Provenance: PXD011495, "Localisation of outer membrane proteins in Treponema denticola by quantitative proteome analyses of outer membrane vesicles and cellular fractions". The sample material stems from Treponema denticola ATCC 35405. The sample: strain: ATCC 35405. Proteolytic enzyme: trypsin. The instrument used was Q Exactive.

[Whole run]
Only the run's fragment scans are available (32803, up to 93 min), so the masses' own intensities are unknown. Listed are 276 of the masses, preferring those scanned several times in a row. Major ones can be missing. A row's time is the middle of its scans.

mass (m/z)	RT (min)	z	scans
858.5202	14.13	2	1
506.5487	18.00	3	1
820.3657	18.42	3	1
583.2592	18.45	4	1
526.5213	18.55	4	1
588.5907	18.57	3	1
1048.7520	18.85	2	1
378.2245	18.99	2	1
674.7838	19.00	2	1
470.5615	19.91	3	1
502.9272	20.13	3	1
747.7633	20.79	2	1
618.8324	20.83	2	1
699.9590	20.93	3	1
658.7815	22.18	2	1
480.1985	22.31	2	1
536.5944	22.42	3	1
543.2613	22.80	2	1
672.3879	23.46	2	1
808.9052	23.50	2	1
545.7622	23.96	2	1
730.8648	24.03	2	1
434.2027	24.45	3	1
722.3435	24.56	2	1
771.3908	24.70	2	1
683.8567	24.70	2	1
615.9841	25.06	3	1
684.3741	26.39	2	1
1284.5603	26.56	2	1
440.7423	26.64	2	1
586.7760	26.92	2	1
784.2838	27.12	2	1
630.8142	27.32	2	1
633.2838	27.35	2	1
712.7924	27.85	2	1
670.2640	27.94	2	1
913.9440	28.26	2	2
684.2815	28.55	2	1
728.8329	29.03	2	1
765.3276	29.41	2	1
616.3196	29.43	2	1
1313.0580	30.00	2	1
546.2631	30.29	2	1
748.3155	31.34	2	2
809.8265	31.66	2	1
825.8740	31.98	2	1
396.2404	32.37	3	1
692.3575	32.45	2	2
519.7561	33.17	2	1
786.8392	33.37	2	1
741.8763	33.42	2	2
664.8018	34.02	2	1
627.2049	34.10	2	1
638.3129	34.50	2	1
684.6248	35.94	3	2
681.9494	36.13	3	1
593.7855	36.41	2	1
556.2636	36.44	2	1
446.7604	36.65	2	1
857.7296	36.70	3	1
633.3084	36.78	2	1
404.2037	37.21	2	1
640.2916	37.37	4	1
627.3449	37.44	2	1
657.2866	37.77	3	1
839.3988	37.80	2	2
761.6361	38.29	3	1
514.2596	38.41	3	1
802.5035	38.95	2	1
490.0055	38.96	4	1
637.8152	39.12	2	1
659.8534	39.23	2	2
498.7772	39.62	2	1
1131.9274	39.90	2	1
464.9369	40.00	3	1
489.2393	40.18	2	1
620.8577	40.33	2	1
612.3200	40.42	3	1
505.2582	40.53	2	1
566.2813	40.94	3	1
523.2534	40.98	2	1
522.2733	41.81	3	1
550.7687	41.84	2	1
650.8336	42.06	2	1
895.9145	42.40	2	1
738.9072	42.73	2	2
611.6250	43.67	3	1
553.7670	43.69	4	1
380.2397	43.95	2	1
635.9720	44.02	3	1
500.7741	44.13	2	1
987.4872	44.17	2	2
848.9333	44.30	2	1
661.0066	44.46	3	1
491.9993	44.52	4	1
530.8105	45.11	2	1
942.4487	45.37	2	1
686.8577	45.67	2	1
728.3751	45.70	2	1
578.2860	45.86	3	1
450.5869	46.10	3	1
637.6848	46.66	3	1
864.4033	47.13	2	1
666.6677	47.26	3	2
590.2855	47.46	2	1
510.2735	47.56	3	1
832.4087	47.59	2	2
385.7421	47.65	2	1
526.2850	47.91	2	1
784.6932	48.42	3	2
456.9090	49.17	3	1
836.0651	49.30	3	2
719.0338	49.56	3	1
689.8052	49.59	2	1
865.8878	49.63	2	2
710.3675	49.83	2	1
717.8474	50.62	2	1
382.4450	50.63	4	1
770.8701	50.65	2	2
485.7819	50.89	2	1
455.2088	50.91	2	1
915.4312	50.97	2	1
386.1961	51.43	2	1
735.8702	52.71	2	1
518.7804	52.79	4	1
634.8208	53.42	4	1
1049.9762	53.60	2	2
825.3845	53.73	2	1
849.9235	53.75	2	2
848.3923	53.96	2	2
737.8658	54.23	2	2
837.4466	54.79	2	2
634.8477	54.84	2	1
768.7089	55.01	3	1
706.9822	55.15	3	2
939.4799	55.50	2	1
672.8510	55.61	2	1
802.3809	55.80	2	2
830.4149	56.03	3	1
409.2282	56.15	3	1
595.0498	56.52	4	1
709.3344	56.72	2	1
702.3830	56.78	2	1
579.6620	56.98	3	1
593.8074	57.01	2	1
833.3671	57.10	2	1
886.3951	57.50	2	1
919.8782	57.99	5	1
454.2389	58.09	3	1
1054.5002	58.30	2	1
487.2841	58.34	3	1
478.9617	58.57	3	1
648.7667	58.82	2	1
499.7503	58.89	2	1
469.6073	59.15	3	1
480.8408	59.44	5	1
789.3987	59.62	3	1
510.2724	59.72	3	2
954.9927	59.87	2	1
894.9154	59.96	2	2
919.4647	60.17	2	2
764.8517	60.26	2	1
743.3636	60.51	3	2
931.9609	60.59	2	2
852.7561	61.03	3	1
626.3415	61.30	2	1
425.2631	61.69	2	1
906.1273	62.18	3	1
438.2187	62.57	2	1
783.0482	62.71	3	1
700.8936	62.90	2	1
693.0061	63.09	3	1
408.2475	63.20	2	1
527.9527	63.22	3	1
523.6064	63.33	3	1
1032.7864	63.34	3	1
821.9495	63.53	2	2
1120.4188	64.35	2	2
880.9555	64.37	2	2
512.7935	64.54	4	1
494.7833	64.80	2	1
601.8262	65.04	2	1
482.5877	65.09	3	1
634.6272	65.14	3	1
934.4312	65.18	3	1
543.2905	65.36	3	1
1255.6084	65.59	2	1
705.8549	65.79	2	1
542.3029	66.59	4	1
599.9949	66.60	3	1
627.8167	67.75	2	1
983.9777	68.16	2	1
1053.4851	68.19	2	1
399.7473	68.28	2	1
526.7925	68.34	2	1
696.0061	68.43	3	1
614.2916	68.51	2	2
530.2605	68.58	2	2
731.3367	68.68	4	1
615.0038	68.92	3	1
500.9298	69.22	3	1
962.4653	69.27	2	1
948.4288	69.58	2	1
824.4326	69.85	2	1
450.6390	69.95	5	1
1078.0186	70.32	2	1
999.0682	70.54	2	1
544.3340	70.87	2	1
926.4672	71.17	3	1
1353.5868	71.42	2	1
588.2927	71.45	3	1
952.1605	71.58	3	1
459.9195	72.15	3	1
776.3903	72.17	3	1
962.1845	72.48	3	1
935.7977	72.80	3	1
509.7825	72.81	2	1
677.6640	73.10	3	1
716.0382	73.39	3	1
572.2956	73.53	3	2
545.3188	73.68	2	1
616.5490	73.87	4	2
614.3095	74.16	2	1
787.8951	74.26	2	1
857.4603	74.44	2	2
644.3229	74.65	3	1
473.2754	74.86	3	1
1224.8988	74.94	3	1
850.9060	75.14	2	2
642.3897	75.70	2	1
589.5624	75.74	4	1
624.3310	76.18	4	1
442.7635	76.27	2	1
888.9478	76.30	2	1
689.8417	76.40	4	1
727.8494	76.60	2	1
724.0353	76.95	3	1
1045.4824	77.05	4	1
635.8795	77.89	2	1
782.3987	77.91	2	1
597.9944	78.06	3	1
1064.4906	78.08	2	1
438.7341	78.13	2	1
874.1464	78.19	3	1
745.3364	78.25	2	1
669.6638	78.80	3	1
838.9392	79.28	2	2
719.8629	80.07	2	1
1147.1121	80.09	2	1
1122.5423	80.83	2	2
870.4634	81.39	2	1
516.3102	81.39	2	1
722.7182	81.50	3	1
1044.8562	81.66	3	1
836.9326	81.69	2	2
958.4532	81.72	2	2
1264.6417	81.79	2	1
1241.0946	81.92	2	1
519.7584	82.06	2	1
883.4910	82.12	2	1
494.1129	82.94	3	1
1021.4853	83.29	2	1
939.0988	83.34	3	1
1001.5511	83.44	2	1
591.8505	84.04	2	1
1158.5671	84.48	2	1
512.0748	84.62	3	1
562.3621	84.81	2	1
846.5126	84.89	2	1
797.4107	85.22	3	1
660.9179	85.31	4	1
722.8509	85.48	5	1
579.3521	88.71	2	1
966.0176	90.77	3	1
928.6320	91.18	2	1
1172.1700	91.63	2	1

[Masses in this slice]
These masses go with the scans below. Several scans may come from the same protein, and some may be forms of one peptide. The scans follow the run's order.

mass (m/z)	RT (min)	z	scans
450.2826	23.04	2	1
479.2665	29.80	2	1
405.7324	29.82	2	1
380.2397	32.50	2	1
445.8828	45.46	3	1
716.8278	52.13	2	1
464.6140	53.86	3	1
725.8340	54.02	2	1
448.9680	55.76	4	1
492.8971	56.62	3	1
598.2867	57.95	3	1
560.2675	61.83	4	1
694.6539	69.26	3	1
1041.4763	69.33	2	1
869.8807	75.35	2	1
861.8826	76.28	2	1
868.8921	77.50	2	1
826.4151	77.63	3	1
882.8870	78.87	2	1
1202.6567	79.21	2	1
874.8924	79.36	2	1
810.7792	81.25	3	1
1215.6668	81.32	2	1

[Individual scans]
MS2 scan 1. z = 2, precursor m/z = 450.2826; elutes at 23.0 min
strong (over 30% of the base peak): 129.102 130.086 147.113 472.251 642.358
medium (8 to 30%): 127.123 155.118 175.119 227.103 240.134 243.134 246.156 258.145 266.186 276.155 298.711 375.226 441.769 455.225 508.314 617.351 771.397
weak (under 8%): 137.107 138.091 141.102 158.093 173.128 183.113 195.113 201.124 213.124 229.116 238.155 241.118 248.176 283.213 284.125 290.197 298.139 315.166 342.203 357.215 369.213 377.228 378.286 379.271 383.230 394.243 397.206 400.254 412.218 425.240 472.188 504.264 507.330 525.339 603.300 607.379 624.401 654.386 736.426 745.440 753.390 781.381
Marked peaks:
| m/z | ion |
|---|---|
| 127.123 | a1 |
| 129.102 | y1-H2O |
| 130.086 | y1-NH3 |
| 147.113 | y1 |
| 155.118 | b1 |
| 258.145 | y2-H2O |
| 266.186 | b2-NH3 |
| 276.155 | y2 |
| 283.213 | b2 |
| 342.203 | internal-IEV |
| 357.215 | y3-H2O |
| 375.226 | y3 |
| 377.228 | b6 2+ |
| 378.286 | b3-H2O |
| 379.271 | b3-NH3 |
| 441.769 | p-NH3 2+ |
| 504.264 | y4 |
| 507.330 | b4-H2O |
| 508.314 | b4-NH3 |
| 525.339 | b4 |
| 607.379 | b5-NH3 |
| 617.351 | y5 |
| 624.401 | b5 |
| 736.426 | b6-NH3 |
| 745.440 | y6 |
First choice: (+26.02)-KKIEVEK
Confidence: 90%

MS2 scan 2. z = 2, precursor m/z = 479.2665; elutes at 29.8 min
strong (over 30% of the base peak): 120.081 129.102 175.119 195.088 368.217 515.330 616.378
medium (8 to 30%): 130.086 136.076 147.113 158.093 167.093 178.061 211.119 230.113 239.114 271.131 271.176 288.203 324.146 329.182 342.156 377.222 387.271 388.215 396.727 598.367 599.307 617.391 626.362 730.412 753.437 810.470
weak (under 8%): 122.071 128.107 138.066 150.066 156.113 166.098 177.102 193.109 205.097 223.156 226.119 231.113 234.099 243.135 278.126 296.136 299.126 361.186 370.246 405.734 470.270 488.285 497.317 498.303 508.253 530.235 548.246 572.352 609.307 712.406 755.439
Marked peaks:
| m/z | ion |
|---|---|
| 120.081 | imm. F |
| 158.093 | y1-NH3 |
| 167.093 | internal-GH-CO |
| 175.119 | y1 |
| 177.102 | a2 |
| 195.088 | internal-GH |
| 205.097 | b2 |
| 211.119 | internal-HT-CO |
| 230.113 | internal-TQ |
| 239.114 | internal-HT |
| 271.176 | y2-NH3 |
| 278.126 | internal-GHT-H2O |
| 288.203 | y2 |
| 296.136 | internal-GHT |
| 324.146 | b3-H2O |
| 329.182 | internal-TQV |
| 342.156 | b3 |
| 368.217 | y6-H2O 2+ |
| 370.246 | y3-NH3 |
| 377.222 | y6 2+ |
| 387.271 | y3 |
| 396.727 | y7-H2O 2+ |
| 405.734 | y7 2+ |
| 497.317 | y4-H2O |
| 498.303 | y4-NH3 |
| 515.330 | y4 |
| 598.367 | y5-H2O |
| 616.378 | y5 |
| 753.437 | y6 |
First choice: FGHTQVLR
Confidence: 99%

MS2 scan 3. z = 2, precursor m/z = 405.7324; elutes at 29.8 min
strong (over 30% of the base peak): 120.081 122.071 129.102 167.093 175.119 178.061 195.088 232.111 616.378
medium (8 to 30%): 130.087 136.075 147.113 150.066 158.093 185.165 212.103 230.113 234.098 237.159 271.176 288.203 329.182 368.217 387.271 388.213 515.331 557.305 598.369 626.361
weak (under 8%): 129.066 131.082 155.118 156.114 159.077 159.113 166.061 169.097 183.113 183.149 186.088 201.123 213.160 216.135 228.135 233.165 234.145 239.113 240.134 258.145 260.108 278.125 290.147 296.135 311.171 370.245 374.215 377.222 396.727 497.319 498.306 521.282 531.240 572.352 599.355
Against scan 2, the neutral mass is about 147.07 Da lighter. Shared peaks include that scan's y1, y2, y3, y4, y5 and y6 2+. Moved by the same mass: scan 2's b3 to 195.088 (b2 here).
Marked peaks:
| m/z | ion |
|---|---|
| 158.093 | y1-NH3 |
| 167.093 | a2 |
| 175.119 | y1 |
| 185.165 | internal-VL-CO |
| 195.088 | b2 |
| 212.103 | internal-TQ-H2O |
| 213.160 | internal-VL |
| 228.135 | internal-QV |
| 230.113 | internal-TQ |
| 239.113 | internal-HT |
| 271.176 | y2-NH3 |
| 278.125 | b3-H2O |
| 288.203 | y2 |
| 296.135 | b3 |
| 311.171 | internal-TQV-H2O |
| 329.182 | internal-TQV |
| 368.217 | y6-H2O 2+ |
| 370.245 | y3-NH3 |
| 377.222 | y6 2+ |
| 387.271 | y3 |
| 396.727 | p-H2O 2+ |
| 497.319 | y4-H2O |
| 498.306 | y4-NH3 |
| 515.331 | y4 |
| 598.369 | y5-H2O |
| 599.355 | y5-NH3 |
| 616.378 | y5 |
First choice: GHTQVLR
Confidence: 99%

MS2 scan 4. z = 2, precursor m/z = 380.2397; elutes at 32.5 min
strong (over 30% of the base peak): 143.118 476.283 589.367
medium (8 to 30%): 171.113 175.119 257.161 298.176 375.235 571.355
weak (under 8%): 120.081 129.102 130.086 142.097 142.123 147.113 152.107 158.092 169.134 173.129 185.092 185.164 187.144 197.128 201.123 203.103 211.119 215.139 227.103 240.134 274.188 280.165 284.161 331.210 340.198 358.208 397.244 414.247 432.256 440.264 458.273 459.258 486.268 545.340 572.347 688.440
Marked peaks:
| m/z | ion |
|---|---|
| 143.118 | a2 |
| 158.092 | y1-NH3 |
| 171.113 | b2 |
| 173.129 | internal-TV-CO |
| 175.119 | y1 |
| 185.092 | internal-TT-H2O |
| 187.144 | internal-LT-CO |
| 197.128 | internal-LT-H2O |
| 201.123 | internal-TV |
| 203.103 | internal-TT |
| 215.139 | internal-LT |
| 257.161 | y2-NH3 |
| 274.188 | y2 |
| 358.208 | y3-NH3 |
| 375.235 | y3 |
| 458.273 | y4-H2O |
| 459.258 | y4-NH3 |
| 476.283 | y4 |
| 571.355 | y5-H2O |
| 589.367 | y5 |
| 688.440 | y6 |
First choice: AVLTTVR
Confidence: 99%

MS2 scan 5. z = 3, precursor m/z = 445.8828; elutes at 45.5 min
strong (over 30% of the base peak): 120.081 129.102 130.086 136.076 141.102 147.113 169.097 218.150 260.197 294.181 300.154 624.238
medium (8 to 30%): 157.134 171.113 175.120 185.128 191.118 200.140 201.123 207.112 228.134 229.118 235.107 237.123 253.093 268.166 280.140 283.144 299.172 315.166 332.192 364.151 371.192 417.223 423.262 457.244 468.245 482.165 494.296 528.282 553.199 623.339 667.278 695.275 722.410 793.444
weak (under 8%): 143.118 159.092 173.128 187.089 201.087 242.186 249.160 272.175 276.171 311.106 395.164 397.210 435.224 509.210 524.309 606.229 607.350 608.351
Marked peaks:
| m/z | ion |
|---|---|
| 120.081 | imm. F |
| 129.102 | y1-H2O |
| 130.086 | y1-NH3 |
| 136.076 | imm. Y |
| 147.113 | y1 |
| 276.171 | y2-H2O |
| 280.140 | b3 |
| 294.181 | y2 |
| 300.154 | internal-DAI |
| 371.192 | internal-DAIA |
| 395.164 | b4 |
| 457.244 | y3 |
| 509.210 | b6 |
| 528.282 | y4 |
| 606.229 | b7-H2O |
| 624.238 | b7 |
| 667.278 | a8 |
| 695.275 | b8 |
First choice: AAHDGGDAIAYFK
Confidence: 99%

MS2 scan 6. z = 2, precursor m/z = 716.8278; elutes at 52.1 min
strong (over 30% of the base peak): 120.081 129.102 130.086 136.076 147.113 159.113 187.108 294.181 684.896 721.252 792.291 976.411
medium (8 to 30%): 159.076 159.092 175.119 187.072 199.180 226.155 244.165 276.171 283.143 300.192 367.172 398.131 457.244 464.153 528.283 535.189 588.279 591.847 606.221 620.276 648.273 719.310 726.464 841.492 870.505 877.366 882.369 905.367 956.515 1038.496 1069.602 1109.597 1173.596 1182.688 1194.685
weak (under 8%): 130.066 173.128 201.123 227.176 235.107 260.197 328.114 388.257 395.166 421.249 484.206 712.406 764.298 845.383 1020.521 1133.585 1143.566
Against scan 5, this peptide measures about 97.01 Da heavier. The peaks in common include that scan's y1, y2, y3 and y4. Shifted by that mass: that scan's b6 to 606.221 (b7 here), b7 to 721.252 (b8 here), b8 to 792.291 (b9 here).
Marked peaks:
| m/z | ion |
|---|---|
| 120.081 | imm. F |
| 129.102 | y1-H2O |
| 130.086 | y1-NH3 |
| 136.076 | imm. Y |
| 147.113 | y1 |
| 159.076 | a2 |
| 187.072 | b2 |
| 235.107 | internal-AY |
| 276.171 | y2-H2O |
| 294.181 | y2 |
| 367.172 | a4 |
| 395.166 | b4 |
| 457.244 | y3 |
| 528.283 | y4 |
| 588.279 | y11 2+ |
| 606.221 | b7 |
| 712.406 | y6 |
| 721.252 | b8 |
| 764.298 | a9 |
| 792.291 | b9 |
| 905.367 | b10 |
| 976.411 | b11 |
| 1038.496 | y10 |
First choice: DAAHD(-18.01)GGDAIAYFK
Confidence: 55%
Next best: DAAHDGGD(-18.01)AIAYFK, probability 30%
Too few site-determining ions to place the modification firmly.

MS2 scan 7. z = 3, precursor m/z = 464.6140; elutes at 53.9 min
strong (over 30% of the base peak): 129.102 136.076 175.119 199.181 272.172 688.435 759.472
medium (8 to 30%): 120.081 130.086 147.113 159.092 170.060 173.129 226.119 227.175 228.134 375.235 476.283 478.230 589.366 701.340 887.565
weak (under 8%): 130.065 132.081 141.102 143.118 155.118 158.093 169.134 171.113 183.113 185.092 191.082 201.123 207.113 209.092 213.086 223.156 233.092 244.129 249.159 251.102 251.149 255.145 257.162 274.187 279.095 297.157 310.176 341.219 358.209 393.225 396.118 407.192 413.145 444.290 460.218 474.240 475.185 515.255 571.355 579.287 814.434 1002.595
Relative to scan 4, the neutral mass is about 632.36 Da heavier. Shared peaks include that scan's y1, y2, y3, y4, y5 and y6.
Marked peaks:
| m/z | ion |
|---|---|
| 136.076 | imm. Y |
| 143.118 | internal-AV-CO |
| 158.093 | y1-NH3 |
| 171.113 | internal-AV |
| 173.129 | internal-TV-CO |
| 175.119 | y1 |
| 183.113 | internal-TV-H2O |
| 199.181 | a2 |
| 201.123 | internal-TV |
| 227.175 | b2 |
| 244.129 | internal-DK |
| 251.102 | internal-YD-CO |
| 257.162 | y2-NH3 |
| 274.187 | y2 |
| 279.095 | internal-YD |
| 358.209 | y3-NH3 |
| 375.235 | y3 |
| 407.192 | internal-YDK |
| 444.290 | y8 2+ |
| 476.283 | y4 |
| 478.230 | internal-YDKA |
| 571.355 | y5-H2O |
| 589.366 | y5 |
| 688.435 | y6 |
| 759.472 | y7 |
| 887.565 | y8 |
| 1002.595 | y9 |
First choice: IIYDKAVLTTVR
Confidence: 99%

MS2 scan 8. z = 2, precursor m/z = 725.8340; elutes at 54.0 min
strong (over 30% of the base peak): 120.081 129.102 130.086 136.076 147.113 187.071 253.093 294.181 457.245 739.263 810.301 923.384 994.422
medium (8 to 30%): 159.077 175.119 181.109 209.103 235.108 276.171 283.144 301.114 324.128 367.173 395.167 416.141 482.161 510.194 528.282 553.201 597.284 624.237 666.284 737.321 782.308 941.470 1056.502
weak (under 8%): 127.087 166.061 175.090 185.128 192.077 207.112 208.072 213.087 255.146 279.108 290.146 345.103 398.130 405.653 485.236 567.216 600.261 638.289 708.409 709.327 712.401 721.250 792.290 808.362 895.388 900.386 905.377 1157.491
Relative to scan 5, this peptide measures about 115.03 Da heavier. Recurring here: that scan's y1, y2, y3 and y4. Shifted by that mass: that scan's b3 to 395.167 (b4 here), b4 to 510.194 (b5 here), b6 to 624.237 (b7 here), b7 to 739.263 (b8 here), b8 to 810.301 (b9 here).
Marked peaks:
| m/z | ion |
|---|---|
| 120.081 | imm. F |
| 129.102 | y1-H2O |
| 130.086 | y1-NH3 |
| 136.076 | imm. Y |
| 147.113 | y1 |
| 159.077 | a2 |
| 181.109 | internal-AH-CO |
| 185.128 | internal-AI |
| 187.071 | b2 |
| 207.112 | internal-AY-CO |
| 209.103 | internal-AH |
| 235.108 | internal-AY |
| 253.093 | internal-HD |
| 276.171 | y2-H2O |
| 294.181 | y2 |
| 301.114 | internal-GGDA |
| 324.128 | internal-AHD |
| 345.103 | internal-DGGD |
| 367.173 | a4 |
| 395.167 | b4 |
| 405.653 | b9 2+ |
| 457.245 | y3 |
| 510.194 | b5 |
| 528.282 | y4 |
| 567.216 | b6 |
| 597.284 | y11 2+ |
| 624.237 | b7 |
| 712.401 | y6 |
| 721.250 | b8-H2O |
| 739.263 | b8 |
| 782.308 | a9 |
| 792.290 | b9-H2O |
| 810.301 | b9 |
| 895.388 | a10 |
| 905.377 | b10-H2O |
| 923.384 | b10 |
| 941.470 | y9 |
| 994.422 | b11 |
| 1056.502 | y10 |
| 1157.491 | b12 |
First choice: DAAHDGGDAIAYFK
Confidence: 99%

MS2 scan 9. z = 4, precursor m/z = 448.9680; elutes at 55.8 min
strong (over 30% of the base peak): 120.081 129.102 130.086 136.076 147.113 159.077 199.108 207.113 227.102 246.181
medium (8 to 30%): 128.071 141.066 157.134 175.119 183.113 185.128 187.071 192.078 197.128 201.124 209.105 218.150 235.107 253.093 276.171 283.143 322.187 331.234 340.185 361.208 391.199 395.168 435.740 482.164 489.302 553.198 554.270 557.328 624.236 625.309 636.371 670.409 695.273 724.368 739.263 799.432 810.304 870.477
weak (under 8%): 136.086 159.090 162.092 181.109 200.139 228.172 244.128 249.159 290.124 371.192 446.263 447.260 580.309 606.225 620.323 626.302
Relative to scan 8, the neutral mass is about 342.19 Da heavier. The peaks in common include that scan's b2, b4, b7, b8, b9 and y1. Moved by the same mass: scan 8's y2 to 636.371 (y5 here), y3 to 799.432 (y6 here), y4 to 870.477 (y7 here).
Marked peaks:
| m/z | ion |
|---|---|
| 120.081 | imm. F |
| 129.102 | y1-H2O |
| 130.086 | y1-NH3 |
| 136.076 | imm. Y |
| 147.113 | y1 |
| 157.134 | internal-AI-CO |
| 159.077 | a2 |
| 181.109 | y3 2+ |
| 185.128 | internal-AI |
| 187.071 | b2 |
| 207.113 | internal-AY-CO |
| 209.105 | internal-AH |
| 228.172 | y2-H2O |
| 235.107 | internal-AY |
| 244.128 | internal-KD |
| 246.181 | y2 |
| 253.093 | internal-HD |
| 276.171 | internal-FK |
| 361.208 | y3 |
| 371.192 | internal-DAIA |
| 391.199 | internal-FKD |
| 395.168 | b4 |
| 435.740 | y7 2+ |
| 489.302 | y4 |
| 606.225 | b7-H2O |
| 624.236 | b7 |
| 636.371 | y5 |
| 739.263 | b8 |
| 799.432 | y6 |
| 810.304 | b9 |
| 870.477 | y7 |
First choice: DAAHDGGDAIAYFKDVK
Confidence: 99%

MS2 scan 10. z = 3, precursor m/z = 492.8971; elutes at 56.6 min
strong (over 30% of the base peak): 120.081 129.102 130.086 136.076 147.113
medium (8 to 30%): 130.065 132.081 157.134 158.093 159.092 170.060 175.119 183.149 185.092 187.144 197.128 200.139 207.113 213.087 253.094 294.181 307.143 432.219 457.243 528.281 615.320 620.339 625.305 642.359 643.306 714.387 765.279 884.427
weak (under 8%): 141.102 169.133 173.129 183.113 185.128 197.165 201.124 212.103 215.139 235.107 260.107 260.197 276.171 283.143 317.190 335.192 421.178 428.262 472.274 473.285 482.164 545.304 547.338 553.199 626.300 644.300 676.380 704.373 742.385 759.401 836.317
Relative to scan 8, the neutral mass is about 26.02 Da heavier. Shared peaks include scan 8's y1, y2, y3 and y4. Moved by the same mass: that scan's b2 to 213.087, b8 to 765.279, b9 to 836.317.
Marked peaks:
| m/z | ion |
|---|---|
| 120.081 | imm. F |
| 129.102 | y1-H2O |
| 130.086 | y1-NH3 |
| 136.076 | imm. Y |
| 147.113 | y1 |
| 185.092 | a2 |
| 213.087 | b2 |
| 276.171 | y2-H2O |
| 294.181 | y2 |
| 457.243 | y3 |
| 528.281 | y4 |
| 765.279 | b8 |
| 836.317 | b9 |
First choice: (+26.02)-DAAHDGGDAIAYFK
Confidence: 85%

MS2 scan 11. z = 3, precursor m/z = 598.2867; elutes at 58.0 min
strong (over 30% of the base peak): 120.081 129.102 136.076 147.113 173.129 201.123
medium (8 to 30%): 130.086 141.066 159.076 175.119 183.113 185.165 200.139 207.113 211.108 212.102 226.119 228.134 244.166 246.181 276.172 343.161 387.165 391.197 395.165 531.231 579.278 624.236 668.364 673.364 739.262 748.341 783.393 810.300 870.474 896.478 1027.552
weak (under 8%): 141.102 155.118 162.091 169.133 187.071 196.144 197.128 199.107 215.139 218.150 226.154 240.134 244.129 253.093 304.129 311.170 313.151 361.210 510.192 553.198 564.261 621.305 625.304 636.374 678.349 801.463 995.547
Same neutral mass as scan 9, at another charge, but 2 min later. Recurring here: that scan's b7, b8, b9, y1, y2, y3, y5 and y7.
Marked peaks:
| m/z | ion |
|---|---|
| 120.081 | imm. F |
| 129.102 | y1-H2O |
| 130.086 | y1-NH3 |
| 136.076 | imm. Y |
| 147.113 | y1 |
| 159.076 | a2 |
| 187.071 | b2 |
| 246.181 | y2 |
| 361.210 | y3 |
| 391.197 | internal-FKD |
| 395.165 | b4 |
| 510.192 | b5 |
| 624.236 | b7 |
| 636.374 | y5 |
| 739.262 | b8 |
| 810.300 | b9 |
| 870.474 | y7 |
First choice: DAAHDGGDAIAYFKDVK
Confidence: 99%

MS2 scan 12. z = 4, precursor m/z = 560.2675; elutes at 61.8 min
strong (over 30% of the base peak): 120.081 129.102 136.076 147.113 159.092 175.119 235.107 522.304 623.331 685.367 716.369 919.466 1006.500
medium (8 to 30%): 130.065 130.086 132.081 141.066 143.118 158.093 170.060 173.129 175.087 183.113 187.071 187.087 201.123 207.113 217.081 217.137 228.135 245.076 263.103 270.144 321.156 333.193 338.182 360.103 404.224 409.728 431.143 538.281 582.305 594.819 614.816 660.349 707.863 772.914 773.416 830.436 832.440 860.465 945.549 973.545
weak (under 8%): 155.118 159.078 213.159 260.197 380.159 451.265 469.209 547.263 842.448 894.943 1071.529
Marked peaks:
| m/z | ion |
|---|---|
| 120.081 | imm. F |
| 158.093 | y1-NH3 |
| 159.092 | imm. W |
| 175.119 | y1 |
| 235.107 | a2 |
| 263.103 | b2 |
| 360.103 | internal-DED |
| 409.728 | y6 2+ |
| 431.143 | internal-ADED |
| 538.281 | y8 2+ |
| 594.819 | y9 2+ |
| 614.816 | y10-NH3 2+ |
| 623.331 | y10 2+ |
| 707.863 | y11-NH3 2+ |
| 716.369 | y11 2+ |
| 772.914 | y12 2+ |
| 773.416 | y12 2+ M+1 |
| 830.436 | y13 2+ |
| 894.943 | y14 2+ |
First choice: DFADEDLWGIQEERETKR via the M+1 peak
Confidence: 99%

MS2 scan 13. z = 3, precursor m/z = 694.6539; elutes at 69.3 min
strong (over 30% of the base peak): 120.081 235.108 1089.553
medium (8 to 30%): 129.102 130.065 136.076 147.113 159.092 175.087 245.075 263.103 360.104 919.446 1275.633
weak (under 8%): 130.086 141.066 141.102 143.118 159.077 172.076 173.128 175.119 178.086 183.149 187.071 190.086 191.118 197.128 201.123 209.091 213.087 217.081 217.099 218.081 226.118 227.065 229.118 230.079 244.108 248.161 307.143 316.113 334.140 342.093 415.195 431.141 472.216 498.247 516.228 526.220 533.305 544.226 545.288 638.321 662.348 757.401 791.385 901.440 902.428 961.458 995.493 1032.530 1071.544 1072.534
Marked peaks:
| m/z | ion |
|---|---|
| 120.081 | imm. F |
| 129.102 | y1-H2O |
| 130.086 | y1-NH3 |
| 147.113 | y1 |
| 159.077 | internal-AD-CO |
| 159.092 | imm. W |
| 187.071 | internal-AD |
| 201.123 | internal-DL-CO |
| 217.081 | internal-DE-CO |
| 227.065 | internal-DE-H2O |
| 229.118 | internal-DL |
| 235.108 | a2 |
| 244.108 | internal-WG |
| 245.075 | internal-DE |
| 248.161 | y2 |
| 263.103 | b2 |
| 316.113 | internal-ADE |
| 334.140 | b3 |
| 342.093 | internal-DED-H2O |
| 360.104 | internal-DED |
| 415.195 | internal-DLW |
| 431.141 | internal-ADED |
| 472.216 | internal-DLWG |
| 533.305 | y4 |
| 638.321 | y10 2+ |
| 662.348 | y5 |
| 791.385 | y6 |
| 901.440 | y7-H2O |
| 902.428 | y7-NH3 |
| 919.446 | y7 |
| 1032.530 | y8 |
| 1071.544 | y9-H2O |
| 1072.534 | y9-NH3 |
| 1089.553 | y9 |
| 1275.633 | y10 |
First choice: DFADEDLWGIQEERETK via the M+1 peak
Confidence: 99%

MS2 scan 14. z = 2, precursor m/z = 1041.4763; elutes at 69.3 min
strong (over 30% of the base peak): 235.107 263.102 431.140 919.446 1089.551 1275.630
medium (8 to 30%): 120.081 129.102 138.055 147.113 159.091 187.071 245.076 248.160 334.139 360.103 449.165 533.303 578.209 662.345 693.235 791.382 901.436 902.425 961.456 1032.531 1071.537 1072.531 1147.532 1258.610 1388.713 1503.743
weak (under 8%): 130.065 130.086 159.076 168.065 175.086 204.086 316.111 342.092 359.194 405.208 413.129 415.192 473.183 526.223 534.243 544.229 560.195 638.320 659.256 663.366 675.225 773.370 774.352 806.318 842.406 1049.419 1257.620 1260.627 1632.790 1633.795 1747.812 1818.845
Marked peaks:
| m/z | ion |
|---|---|
| 120.081 | imm. F |
| 129.102 | y1-H2O |
| 130.086 | y1-NH3 |
| 147.113 | y1 |
| 159.076 | internal-AD-CO |
| 159.091 | imm. W |
| 187.071 | internal-AD |
| 235.107 | a2 |
| 245.076 | internal-DE |
| 248.160 | y2 |
| 263.102 | b2 |
| 316.111 | internal-ADE |
| 334.139 | b3 |
| 342.092 | internal-DED-H2O |
| 359.194 | y3-H2O |
| 360.103 | internal-DED |
| 415.192 | internal-EER |
| 431.140 | internal-ADED |
| 449.165 | b4 |
| 473.183 | internal-DEDL |
| 533.303 | y4 |
| 560.195 | b5-H2O |
| 578.209 | b5 |
| 638.320 | y10 2+ |
| 662.345 | y5 |
| 675.225 | b6-H2O |
| 693.235 | b6 |
| 773.370 | y6-H2O |
| 791.382 | y6 |
| 806.318 | b7 |
| 901.436 | y7-H2O |
| 902.425 | y7-NH3 |
| 919.446 | y7 |
| 1032.531 | y8 |
| 1049.419 | b9 |
| 1071.537 | y9-H2O |
| 1072.531 | y9-NH3 |
| 1089.551 | y9 |
| 1257.620 | y10-H2O |
| 1258.610 | y10-NH3 |
| 1275.630 | y10 |
| 1388.713 | y11 |
| 1503.743 | y12 |
| 1632.790 | y13 |
| 1633.795 | y13 M+1 |
| 1747.812 | y14 |
| 1818.845 | y15 |
First choice: DFADEDLWGIQEERETK via the M+1 peak
Confidence: 99%

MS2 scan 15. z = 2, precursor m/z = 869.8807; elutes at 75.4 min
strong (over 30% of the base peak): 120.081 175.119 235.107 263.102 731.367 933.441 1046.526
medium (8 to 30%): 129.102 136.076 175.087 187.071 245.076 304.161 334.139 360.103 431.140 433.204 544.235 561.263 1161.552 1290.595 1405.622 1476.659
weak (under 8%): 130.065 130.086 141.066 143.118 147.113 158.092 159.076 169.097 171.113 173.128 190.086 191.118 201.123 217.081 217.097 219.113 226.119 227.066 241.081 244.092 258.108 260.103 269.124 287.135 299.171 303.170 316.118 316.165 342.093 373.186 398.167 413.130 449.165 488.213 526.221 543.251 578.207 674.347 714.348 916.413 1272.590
Marked peaks:
| m/z | ion |
|---|---|
| 120.081 | imm. F |
| 143.118 | internal-GI-CO |
| 158.092 | y1-NH3 |
| 159.076 | internal-AD-CO |
| 171.113 | internal-GI |
| 175.119 | y1 |
| 187.071 | internal-AD |
| 191.118 | internal-FA-CO |
| 217.081 | internal-DE-CO |
| 219.113 | internal-FA |
| 227.066 | internal-DE-H2O |
| 235.107 | a2 |
| 245.076 | internal-DE |
| 258.108 | internal-QE |
| 260.103 | internal-W(+15.99)G |
| 263.102 | b2 |
| 287.135 | y2-NH3 |
| 299.171 | internal-GIQ |
| 304.161 | y2 |
| 316.165 | internal-LW(+15.99) |
| 334.139 | b3 |
| 342.093 | internal-DED-H2O |
| 360.103 | internal-DED |
| 373.186 | internal-LW(+15.99)G |
| 431.140 | internal-ADED |
| 433.204 | y3 |
| 449.165 | b4 |
| 488.213 | internal-DLW(+15.99)G |
| 543.251 | y4-H2O |
| 544.235 | y4-NH3 |
| 561.263 | y4 |
| 578.207 | b5 |
| 674.347 | y5 |
| 714.348 | y6-NH3 |
| 731.367 | y6 |
| 916.413 | y7-NH3 |
| 933.441 | y7 |
| 1046.526 | y8 |
| 1161.552 | y9 |
| 1272.590 | y10-H2O |
| 1290.595 | y10 |
| 1405.622 | y11 |
| 1476.659 | y12 |
First choice: DFADEDLW(+15.99)GIQEER
Confidence: 90%

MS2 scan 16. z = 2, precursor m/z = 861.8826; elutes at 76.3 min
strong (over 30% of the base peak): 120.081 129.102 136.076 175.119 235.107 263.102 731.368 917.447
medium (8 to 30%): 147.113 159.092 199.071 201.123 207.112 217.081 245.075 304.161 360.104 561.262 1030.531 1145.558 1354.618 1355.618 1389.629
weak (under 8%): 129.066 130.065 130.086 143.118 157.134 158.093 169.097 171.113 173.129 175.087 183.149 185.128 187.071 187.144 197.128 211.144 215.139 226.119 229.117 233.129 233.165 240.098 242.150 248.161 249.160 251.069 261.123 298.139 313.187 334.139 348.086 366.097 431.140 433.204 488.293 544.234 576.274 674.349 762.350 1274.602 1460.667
Against scan 15, this peptide measures about 16.00 Da lighter. Recurring here: scan 15's b2, b3, y1, y2, y3, y4, y5 and y6. Moved by the same mass: scan 15's y7 to 917.447, y8 to 1030.531, y9 to 1145.558, y10 to 1274.602, y11 to 1389.629.
Marked peaks:
| m/z | ion |
|---|---|
| 120.081 | imm. F |
| 143.118 | internal-GI-CO |
| 158.093 | y1-NH3 |
| 159.092 | imm. W |
| 171.113 | internal-GI |
| 175.119 | y1 |
| 187.071 | internal-AD |
| 201.123 | internal-DL-CO |
| 217.081 | internal-DE-CO |
| 229.117 | internal-DL |
| 235.107 | a2 |
| 242.150 | internal-IQ |
| 245.075 | internal-DE |
| 263.102 | b2 |
| 304.161 | y2 |
| 334.139 | b3 |
| 360.104 | internal-DED |
| 431.140 | internal-ADED |
| 433.204 | y3 |
| 544.234 | y4-NH3 |
| 561.262 | y4 |
| 674.349 | y5 |
| 731.368 | y6 |
| 917.447 | y7 |
| 1030.531 | y8 |
| 1145.558 | y9 |
| 1274.602 | y10 |
| 1389.629 | y11 |
| 1460.667 | y12 |
First choice: DFADEDLWGIQEER
Confidence: 99%

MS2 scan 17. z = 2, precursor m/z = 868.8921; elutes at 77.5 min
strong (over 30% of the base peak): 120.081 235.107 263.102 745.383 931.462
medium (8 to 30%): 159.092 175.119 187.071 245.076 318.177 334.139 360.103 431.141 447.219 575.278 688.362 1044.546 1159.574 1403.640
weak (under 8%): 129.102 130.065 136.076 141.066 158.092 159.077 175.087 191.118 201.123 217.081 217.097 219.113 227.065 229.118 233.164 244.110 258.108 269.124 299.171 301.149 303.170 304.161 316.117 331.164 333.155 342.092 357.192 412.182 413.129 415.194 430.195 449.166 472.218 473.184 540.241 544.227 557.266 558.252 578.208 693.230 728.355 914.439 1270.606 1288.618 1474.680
Compared with scan 16, this peptide measures about 14.02 Da heavier. Recurring here: scan 16's b2, b3 and y1. Moved by the same mass: scan 16's y2 to 318.177, y3 to 447.219, y4 to 575.278, y5 to 688.362, y6 to 745.383.
Marked peaks:
| m/z | ion |
|---|---|
| 120.081 | imm. F |
| 158.092 | y1-NH3 |
| 159.077 | internal-AD-CO |
| 159.092 | imm. W |
| 175.119 | y1 |
| 187.071 | internal-AD |
| 191.118 | internal-FA-CO |
| 201.123 | internal-DL-CO |
| 217.081 | internal-DE-CO |
| 219.113 | internal-FA |
| 227.065 | internal-DE-H2O |
| 229.118 | internal-DL |
| 235.107 | a2 |
| 244.110 | internal-WG |
| 245.076 | internal-DE |
| 258.108 | internal-QE |
| 263.102 | b2 |
| 299.171 | internal-GIQ |
| 301.149 | y2-NH3 |
| 318.177 | y2 |
| 334.139 | b3 |
| 342.092 | internal-DED-H2O |
| 357.192 | internal-LWG |
| 360.103 | internal-DED |
| 415.194 | internal-DLW |
| 430.195 | y3-NH3 |
| 431.141 | internal-ADED |
| 447.219 | y3 |
| 449.166 | b4 |
| 472.218 | internal-DLWG |
| 473.184 | internal-DEDL |
| 557.266 | y4-H2O |
| 558.252 | y4-NH3 |
| 575.278 | y4 |
| 578.208 | b5 |
| 688.362 | y5 |
| 693.230 | b6 |
| 728.355 | y6-NH3 |
| 745.383 | y6 |
| 914.439 | y7-NH3 |
| 931.462 | y7 |
| 1044.546 | y8 |
| 1159.574 | y9 |
| 1270.606 | y10-H2O |
| 1288.618 | y10 |
| 1403.640 | y11 |
| 1474.680 | y12 |
First choice: DFADEDLWGIQEE(+14.02)R
Confidence: 75%
Next best: DFADEDLWGIQE(+14.02)ER, probability 15%
Too few site-determining ions to place the modification firmly.

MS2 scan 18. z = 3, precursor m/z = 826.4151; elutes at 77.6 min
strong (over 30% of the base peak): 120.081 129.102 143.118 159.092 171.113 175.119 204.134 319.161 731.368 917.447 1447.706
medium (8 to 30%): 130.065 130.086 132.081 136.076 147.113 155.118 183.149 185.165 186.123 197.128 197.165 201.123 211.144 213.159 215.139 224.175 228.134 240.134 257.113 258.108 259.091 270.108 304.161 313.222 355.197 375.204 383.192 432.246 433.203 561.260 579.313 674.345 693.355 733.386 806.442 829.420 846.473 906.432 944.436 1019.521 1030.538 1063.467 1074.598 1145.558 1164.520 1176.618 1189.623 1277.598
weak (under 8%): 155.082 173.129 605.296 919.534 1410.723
Relative to scan 16, this peptide measures about 754.47 Da heavier. The peaks in common include that scan's y2, y3, y4, y5, y6, y7, y8 and y9.
Marked peaks:
| m/z | ion |
|---|---|
| 120.081 | imm. F |
| 143.118 | a2 |
| 159.092 | imm. W |
| 171.113 | b2 |
| 173.129 | internal-TV-CO |
| 175.119 | y1 |
| 185.165 | internal-VL-CO |
| 197.128 | internal-LT-H2O |
| 201.123 | internal-TV |
| 213.159 | internal-VL |
| 215.139 | internal-LT |
| 258.108 | internal-QE |
| 259.091 | internal-DE(+14.02) |
| 304.161 | y2 |
| 433.203 | y3 |
| 561.260 | y4 |
| 674.345 | y5 |
| 731.368 | y6 |
| 917.447 | y7 |
| 1030.538 | y8 |
| 1074.598 | b10 |
| 1145.558 | y9 |
| 1189.623 | b11 |
| 1447.706 | b13 |
First choice: AVLTTVRDFADE(+14.02)DLWGIQEER
Confidence: 90%

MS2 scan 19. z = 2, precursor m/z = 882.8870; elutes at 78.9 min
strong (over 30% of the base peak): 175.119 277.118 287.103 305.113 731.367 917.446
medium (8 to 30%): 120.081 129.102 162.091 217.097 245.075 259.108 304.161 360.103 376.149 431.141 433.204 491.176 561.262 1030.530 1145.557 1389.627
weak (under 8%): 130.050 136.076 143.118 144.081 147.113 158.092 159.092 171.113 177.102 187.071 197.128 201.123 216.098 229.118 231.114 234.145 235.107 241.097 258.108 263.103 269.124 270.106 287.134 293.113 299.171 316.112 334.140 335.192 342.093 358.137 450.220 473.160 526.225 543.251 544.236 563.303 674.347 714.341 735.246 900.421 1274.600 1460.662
Compared with scan 16, this peptide measures about 42.01 Da heavier. Recurring here: scan 16's y5, y6, y7, y8, y9, y10, y11 and y12. Shifted by that mass: scan 16's b2 to 305.113, b3 to 376.149.
Marked peaks:
| m/z | ion |
|---|---|
| 120.081 | imm. F |
| 130.050 | a1 |
| 143.118 | internal-GI-CO |
| 158.092 | y1-NH3 |
| 159.092 | imm. W |
| 171.113 | internal-GI |
| 175.119 | y1 |
| 187.071 | internal-AD |
| 201.123 | internal-DL-CO |
| 229.118 | internal-DL |
| 245.075 | internal-DE |
| 258.108 | internal-QE |
| 277.118 | a2 |
| 287.103 | b2-H2O |
| 287.134 | y2-NH3 |
| 299.171 | internal-GIQ |
| 304.161 | y2 |
| 305.113 | b2 |
| 316.112 | internal-ADE |
| 334.140 | internal-FAD |
| 342.093 | internal-DED-H2O |
| 358.137 | b3-H2O |
| 360.103 | internal-DED |
| 376.149 | b3 |
| 431.141 | internal-ADED |
| 433.204 | y3 |
| 450.220 | y7-H2O 2+ |
| 491.176 | b4 |
| 543.251 | y4-H2O |
| 544.236 | y4-NH3 |
| 561.262 | y4 |
| 674.347 | y5 |
| 714.341 | y6-NH3 |
| 731.367 | y6 |
| 735.246 | b6 |
| 900.421 | y7-NH3 |
| 917.446 | y7 |
| 1030.530 | y8 |
| 1145.557 | y9 |
| 1274.600 | y10 |
| 1389.627 | y11 |
| 1460.662 | y12 |
First choice: (+42.01)-DFADEDLWGIQEER
Confidence: 85%

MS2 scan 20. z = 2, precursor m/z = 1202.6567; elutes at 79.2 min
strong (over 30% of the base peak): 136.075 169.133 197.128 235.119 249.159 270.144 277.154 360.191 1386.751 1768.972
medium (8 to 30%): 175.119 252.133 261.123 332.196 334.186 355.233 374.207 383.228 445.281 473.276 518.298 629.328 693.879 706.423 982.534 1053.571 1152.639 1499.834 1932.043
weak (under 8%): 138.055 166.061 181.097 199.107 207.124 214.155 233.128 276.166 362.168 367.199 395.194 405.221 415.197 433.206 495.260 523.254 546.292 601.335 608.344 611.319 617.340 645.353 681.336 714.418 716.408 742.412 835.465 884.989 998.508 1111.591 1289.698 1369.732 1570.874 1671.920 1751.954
Marked peaks:
| m/z | ion |
|---|---|
| 136.075 | imm. Y |
| 169.133 | internal-PV-CO |
| 175.119 | y1 |
| 181.097 | internal-PT-H2O |
| 197.128 | internal-PV |
| 199.107 | internal-PT |
| 207.124 | internal-PH-CO |
| 233.128 | internal-YP-CO |
| 235.119 | internal-PH |
| 249.159 | a2 |
| 252.133 | internal-PTA-H2O |
| 261.123 | internal-YP |
| 270.144 | internal-PTA |
| 276.166 | y2 |
| 277.154 | b2 |
| 334.186 | internal-PHV |
| 360.191 | internal-YPV |
| 362.168 | internal-YPT |
| 374.207 | b3 |
| 383.228 | internal-PTAL |
| 405.221 | internal-PHVA |
| 433.206 | internal-YPTA |
| 445.281 | a4 |
| 473.276 | b4 |
| 523.254 | internal-YPVY |
| 617.340 | internal-PTALPH |
| 629.328 | internal-PVYPTA |
| 645.353 | y11 2+ |
| 681.336 | internal-PHVAFE |
| 693.879 | y12 2+ |
| 706.423 | y6 |
| 835.465 | y7 |
| 884.989 | y16 2+ |
| 982.534 | y8 |
| 1053.571 | y9 |
| 1152.639 | y10 |
| 1289.698 | y11 |
| 1369.732 | y12-NH3 |
| 1386.751 | y12 |
| 1499.834 | y13 |
| 1570.874 | y14 |
| 1671.920 | y15 |
| 1751.954 | y16-NH3 |
| 1768.972 | y16 |
| 1932.043 | y17 |
First choice: LYPVYPTALPHVAFEGFLITR
Confidence: 99%

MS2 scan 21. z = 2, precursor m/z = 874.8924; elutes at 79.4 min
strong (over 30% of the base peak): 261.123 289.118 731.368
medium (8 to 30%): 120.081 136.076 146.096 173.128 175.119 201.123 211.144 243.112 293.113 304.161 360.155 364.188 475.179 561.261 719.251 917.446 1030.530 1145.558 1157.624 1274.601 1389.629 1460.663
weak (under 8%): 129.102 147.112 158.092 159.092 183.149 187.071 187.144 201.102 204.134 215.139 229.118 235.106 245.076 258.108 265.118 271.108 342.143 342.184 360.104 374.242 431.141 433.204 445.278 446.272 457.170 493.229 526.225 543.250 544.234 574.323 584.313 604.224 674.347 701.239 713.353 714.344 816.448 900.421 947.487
Compared with scan 16, this peptide measures about 26.02 Da heavier. Recurring here: scan 16's y5, y6, y7, y8, y9, y10, y11 and y12. Moved by the same mass: that scan's b2 to 289.118, b3 to 360.155.
Marked peaks:
| m/z | ion |
|---|---|
| 120.081 | imm. F |
| 158.092 | y1-NH3 |
| 159.092 | imm. W |
| 175.119 | y1 |
| 187.071 | internal-AD |
| 201.123 | internal-DL-CO |
| 229.118 | internal-DL |
| 245.076 | internal-DE |
| 258.108 | internal-QE |
| 261.123 | a2 |
| 271.108 | b2-H2O |
| 289.118 | b2 |
| 304.161 | y2 |
| 342.143 | b3-H2O |
| 360.104 | internal-DED |
| 360.155 | b3 |
| 431.141 | internal-ADED |
| 433.204 | y3 |
| 457.170 | b4-H2O |
| 475.179 | b4 |
| 543.250 | y4-H2O |
| 544.234 | y4-NH3 |
| 561.261 | y4 |
| 604.224 | b5 |
| 674.347 | y5 |
| 701.239 | b6-H2O |
| 713.353 | y6-H2O |
| 714.344 | y6-NH3 |
| 719.251 | b6 |
| 731.368 | y6 |
| 900.421 | y7-NH3 |
| 917.446 | y7 |
| 1030.530 | y8 |
| 1145.558 | y9 |
| 1274.601 | y10 |
| 1389.629 | y11 |
| 1460.663 | y12 |
First choice: (+26.02)-DFADEDLWGIQEER
Confidence: 85%

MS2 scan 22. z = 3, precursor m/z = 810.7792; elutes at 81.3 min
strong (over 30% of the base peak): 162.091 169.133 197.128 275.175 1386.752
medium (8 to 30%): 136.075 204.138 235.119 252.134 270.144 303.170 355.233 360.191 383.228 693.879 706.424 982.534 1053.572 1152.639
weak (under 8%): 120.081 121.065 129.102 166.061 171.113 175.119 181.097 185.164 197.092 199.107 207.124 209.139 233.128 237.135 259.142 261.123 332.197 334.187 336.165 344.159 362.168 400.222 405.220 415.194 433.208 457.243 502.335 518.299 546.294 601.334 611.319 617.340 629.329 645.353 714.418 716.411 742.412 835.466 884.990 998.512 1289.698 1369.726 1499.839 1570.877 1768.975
Compared with scan 20, the neutral mass is about 26.02 Da heavier. Shared peaks include scan 20's y11, y11 2+, y12, y12 2+, y13, y14, y16 and y16 2+. Moved by the same mass: scan 20's b2 to 303.170, b3 to 400.222.
Marked peaks:
| m/z | ion |
|---|---|
| 120.081 | imm. F |
| 136.075 | imm. Y |
| 169.133 | internal-PV-CO |
| 171.113 | internal-VA |
| 175.119 | y1 |
| 181.097 | internal-PT-H2O |
| 197.128 | internal-PV |
| 199.107 | internal-PT |
| 207.124 | internal-PH-CO |
| 209.139 | internal-HV-CO |
| 233.128 | internal-YP-CO |
| 235.119 | internal-PH |
| 237.135 | internal-HV |
| 252.134 | internal-PTA-H2O |
| 259.142 | y2-NH3 |
| 261.123 | internal-YP |
| 270.144 | internal-PTA |
| 275.175 | a2 |
| 303.170 | b2 |
| 334.187 | internal-PHV |
| 344.159 | internal-YPT-H2O |
| 360.191 | internal-YPV |
| 362.168 | internal-YPT |
| 383.228 | internal-PTAL |
| 400.222 | b3 |
| 433.208 | internal-YPTA |
| 457.243 | internal-PVYP |
| 502.335 | y4 |
| 617.340 | internal-PTALPH |
| 629.329 | internal-PVYPTA |
| 645.353 | y11 2+ |
| 693.879 | y12 2+ |
| 706.424 | y6 |
| 835.466 | y7 |
| 884.990 | y16 2+ |
| 982.534 | y8 |
| 1053.572 | y9 |
| 1152.639 | y10 |
| 1289.698 | y11 |
| 1369.726 | y12-NH3 |
| 1386.752 | y12 |
| 1499.839 | y13 |
| 1570.877 | y14 |
| 1768.975 | y16 |
First choice: (+26.02)-LYPVYPTALPHVAFEGFLITR
Confidence: 85%

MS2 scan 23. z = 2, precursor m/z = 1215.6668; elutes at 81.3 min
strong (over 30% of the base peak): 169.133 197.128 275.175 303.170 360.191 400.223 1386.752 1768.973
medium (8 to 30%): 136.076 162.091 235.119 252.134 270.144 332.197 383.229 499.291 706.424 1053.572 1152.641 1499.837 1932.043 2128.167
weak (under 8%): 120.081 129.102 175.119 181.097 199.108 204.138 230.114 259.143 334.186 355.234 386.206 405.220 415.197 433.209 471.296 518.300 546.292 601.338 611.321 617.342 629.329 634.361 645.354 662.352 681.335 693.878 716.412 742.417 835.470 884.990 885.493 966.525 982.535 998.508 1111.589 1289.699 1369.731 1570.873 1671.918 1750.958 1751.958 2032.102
The same neutral mass as scan 22, in a different charge state and at about the same time. Shared peaks include scan 22's y11, y11 2+, y12, y12 2+, y13, y14, y16 and y16 2+.
Marked peaks:
| m/z | ion |
|---|---|
| 120.081 | imm. F |
| 136.076 | imm. Y |
| 169.133 | internal-PV-CO |
| 175.119 | y1 |
| 181.097 | internal-PT-H2O |
| 197.128 | internal-PV |
| 199.108 | internal-PT |
| 235.119 | internal-PH |
| 252.134 | internal-PTA-H2O |
| 259.143 | y2-NH3 |
| 270.144 | internal-PTA |
| 275.175 | a2 |
| 303.170 | b2 |
| 334.186 | internal-PHV |
| 360.191 | internal-YPV |
| 383.229 | internal-PTAL |
| 400.223 | b3 |
| 433.209 | internal-YPTA |
| 471.296 | a4 |
| 499.291 | b4 |
| 617.342 | internal-PTALPH |
| 629.329 | internal-PVYPTA |
| 634.361 | a5 |
| 645.354 | y11 2+ |
| 662.352 | b5 |
| 681.335 | internal-PHVAFE |
| 693.878 | y12 2+ |
| 706.424 | y6 |
| 835.470 | y7 |
| 884.990 | y16 2+ |
| 885.493 | y16 2+ M+1 |
| 966.525 | y17 2+ |
| 982.535 | y8 |
| 1053.572 | y9 |
| 1152.641 | y10 |
| 1289.699 | y11 |
| 1369.731 | y12-NH3 |
| 1386.752 | y12 |
| 1499.837 | y13 |
| 1570.873 | y14 |
| 1671.918 | y15 |
| 1750.958 | y16-H2O |
| 1751.958 | y16-NH3 |
| 1768.973 | y16 |
| 1932.043 | y17 |
| 2128.167 | y19 |
First choice: (+26.02)-LYPVYPTALPHVAFEGFLITR
Confidence: 90%

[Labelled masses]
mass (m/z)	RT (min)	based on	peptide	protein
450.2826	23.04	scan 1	(+26.02)-KKIEVEK	flaA
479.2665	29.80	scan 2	FGHTQVLR	flaA
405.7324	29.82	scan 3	GHTQVLR	flaA
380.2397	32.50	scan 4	AVLTTVR	flaA
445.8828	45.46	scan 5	AAHDGGDAIAYFK	flaA
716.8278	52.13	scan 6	DAAHD(-18.01)GGDAIAYFK (site uncertain)	flaA
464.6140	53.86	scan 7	IIYDKAVLTTVR	flaA
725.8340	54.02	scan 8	DAAHDGGDAIAYFK	flaA
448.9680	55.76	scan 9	DAAHDGGDAIAYFKDVK	flaA
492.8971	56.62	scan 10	(+26.02)-DAAHDGGDAIAYFK	flaA
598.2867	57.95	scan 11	DAAHDGGDAIAYFKDVK	flaA
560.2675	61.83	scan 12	DFADEDLWGIQEERETKR via the M+1 peak	flaA
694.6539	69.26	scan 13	DFADEDLWGIQEERETK via the M+1 peak	flaA
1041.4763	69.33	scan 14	DFADEDLWGIQEERETK via the M+1 peak	flaA
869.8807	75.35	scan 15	DFADEDLW(+15.99)GIQEER	flaA
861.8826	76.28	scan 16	DFADEDLWGIQEER	flaA
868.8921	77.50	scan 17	DFADEDLWGIQEE(+14.02)R (site uncertain)	flaA
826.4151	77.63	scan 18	AVLTTVRDFADE(+14.02)DLWGIQEER	flaA
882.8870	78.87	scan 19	(+42.01)-DFADEDLWGIQEER	flaA
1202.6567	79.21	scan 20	LYPVYPTALPHVAFEGFLITR	flaA
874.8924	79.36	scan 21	(+26.02)-DFADEDLWGIQEER	flaA
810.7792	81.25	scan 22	(+26.02)-LYPVYPTALPHVAFEGFLITR	flaA
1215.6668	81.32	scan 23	(+26.02)-LYPVYPTALPHVAFEGFLITR	flaA

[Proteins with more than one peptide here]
- Scans 1, 2, 3, 4, 5, 6, 7, 8, 9, 10, 11, 12, 13, 14, 15, 16, 17, 18, 19, 20, 21, 22 and 23: 13 peptides of Flagellar filament outer layer protein (flaA, Q73M00). These scans cover residues 243-325 of its 349 residues.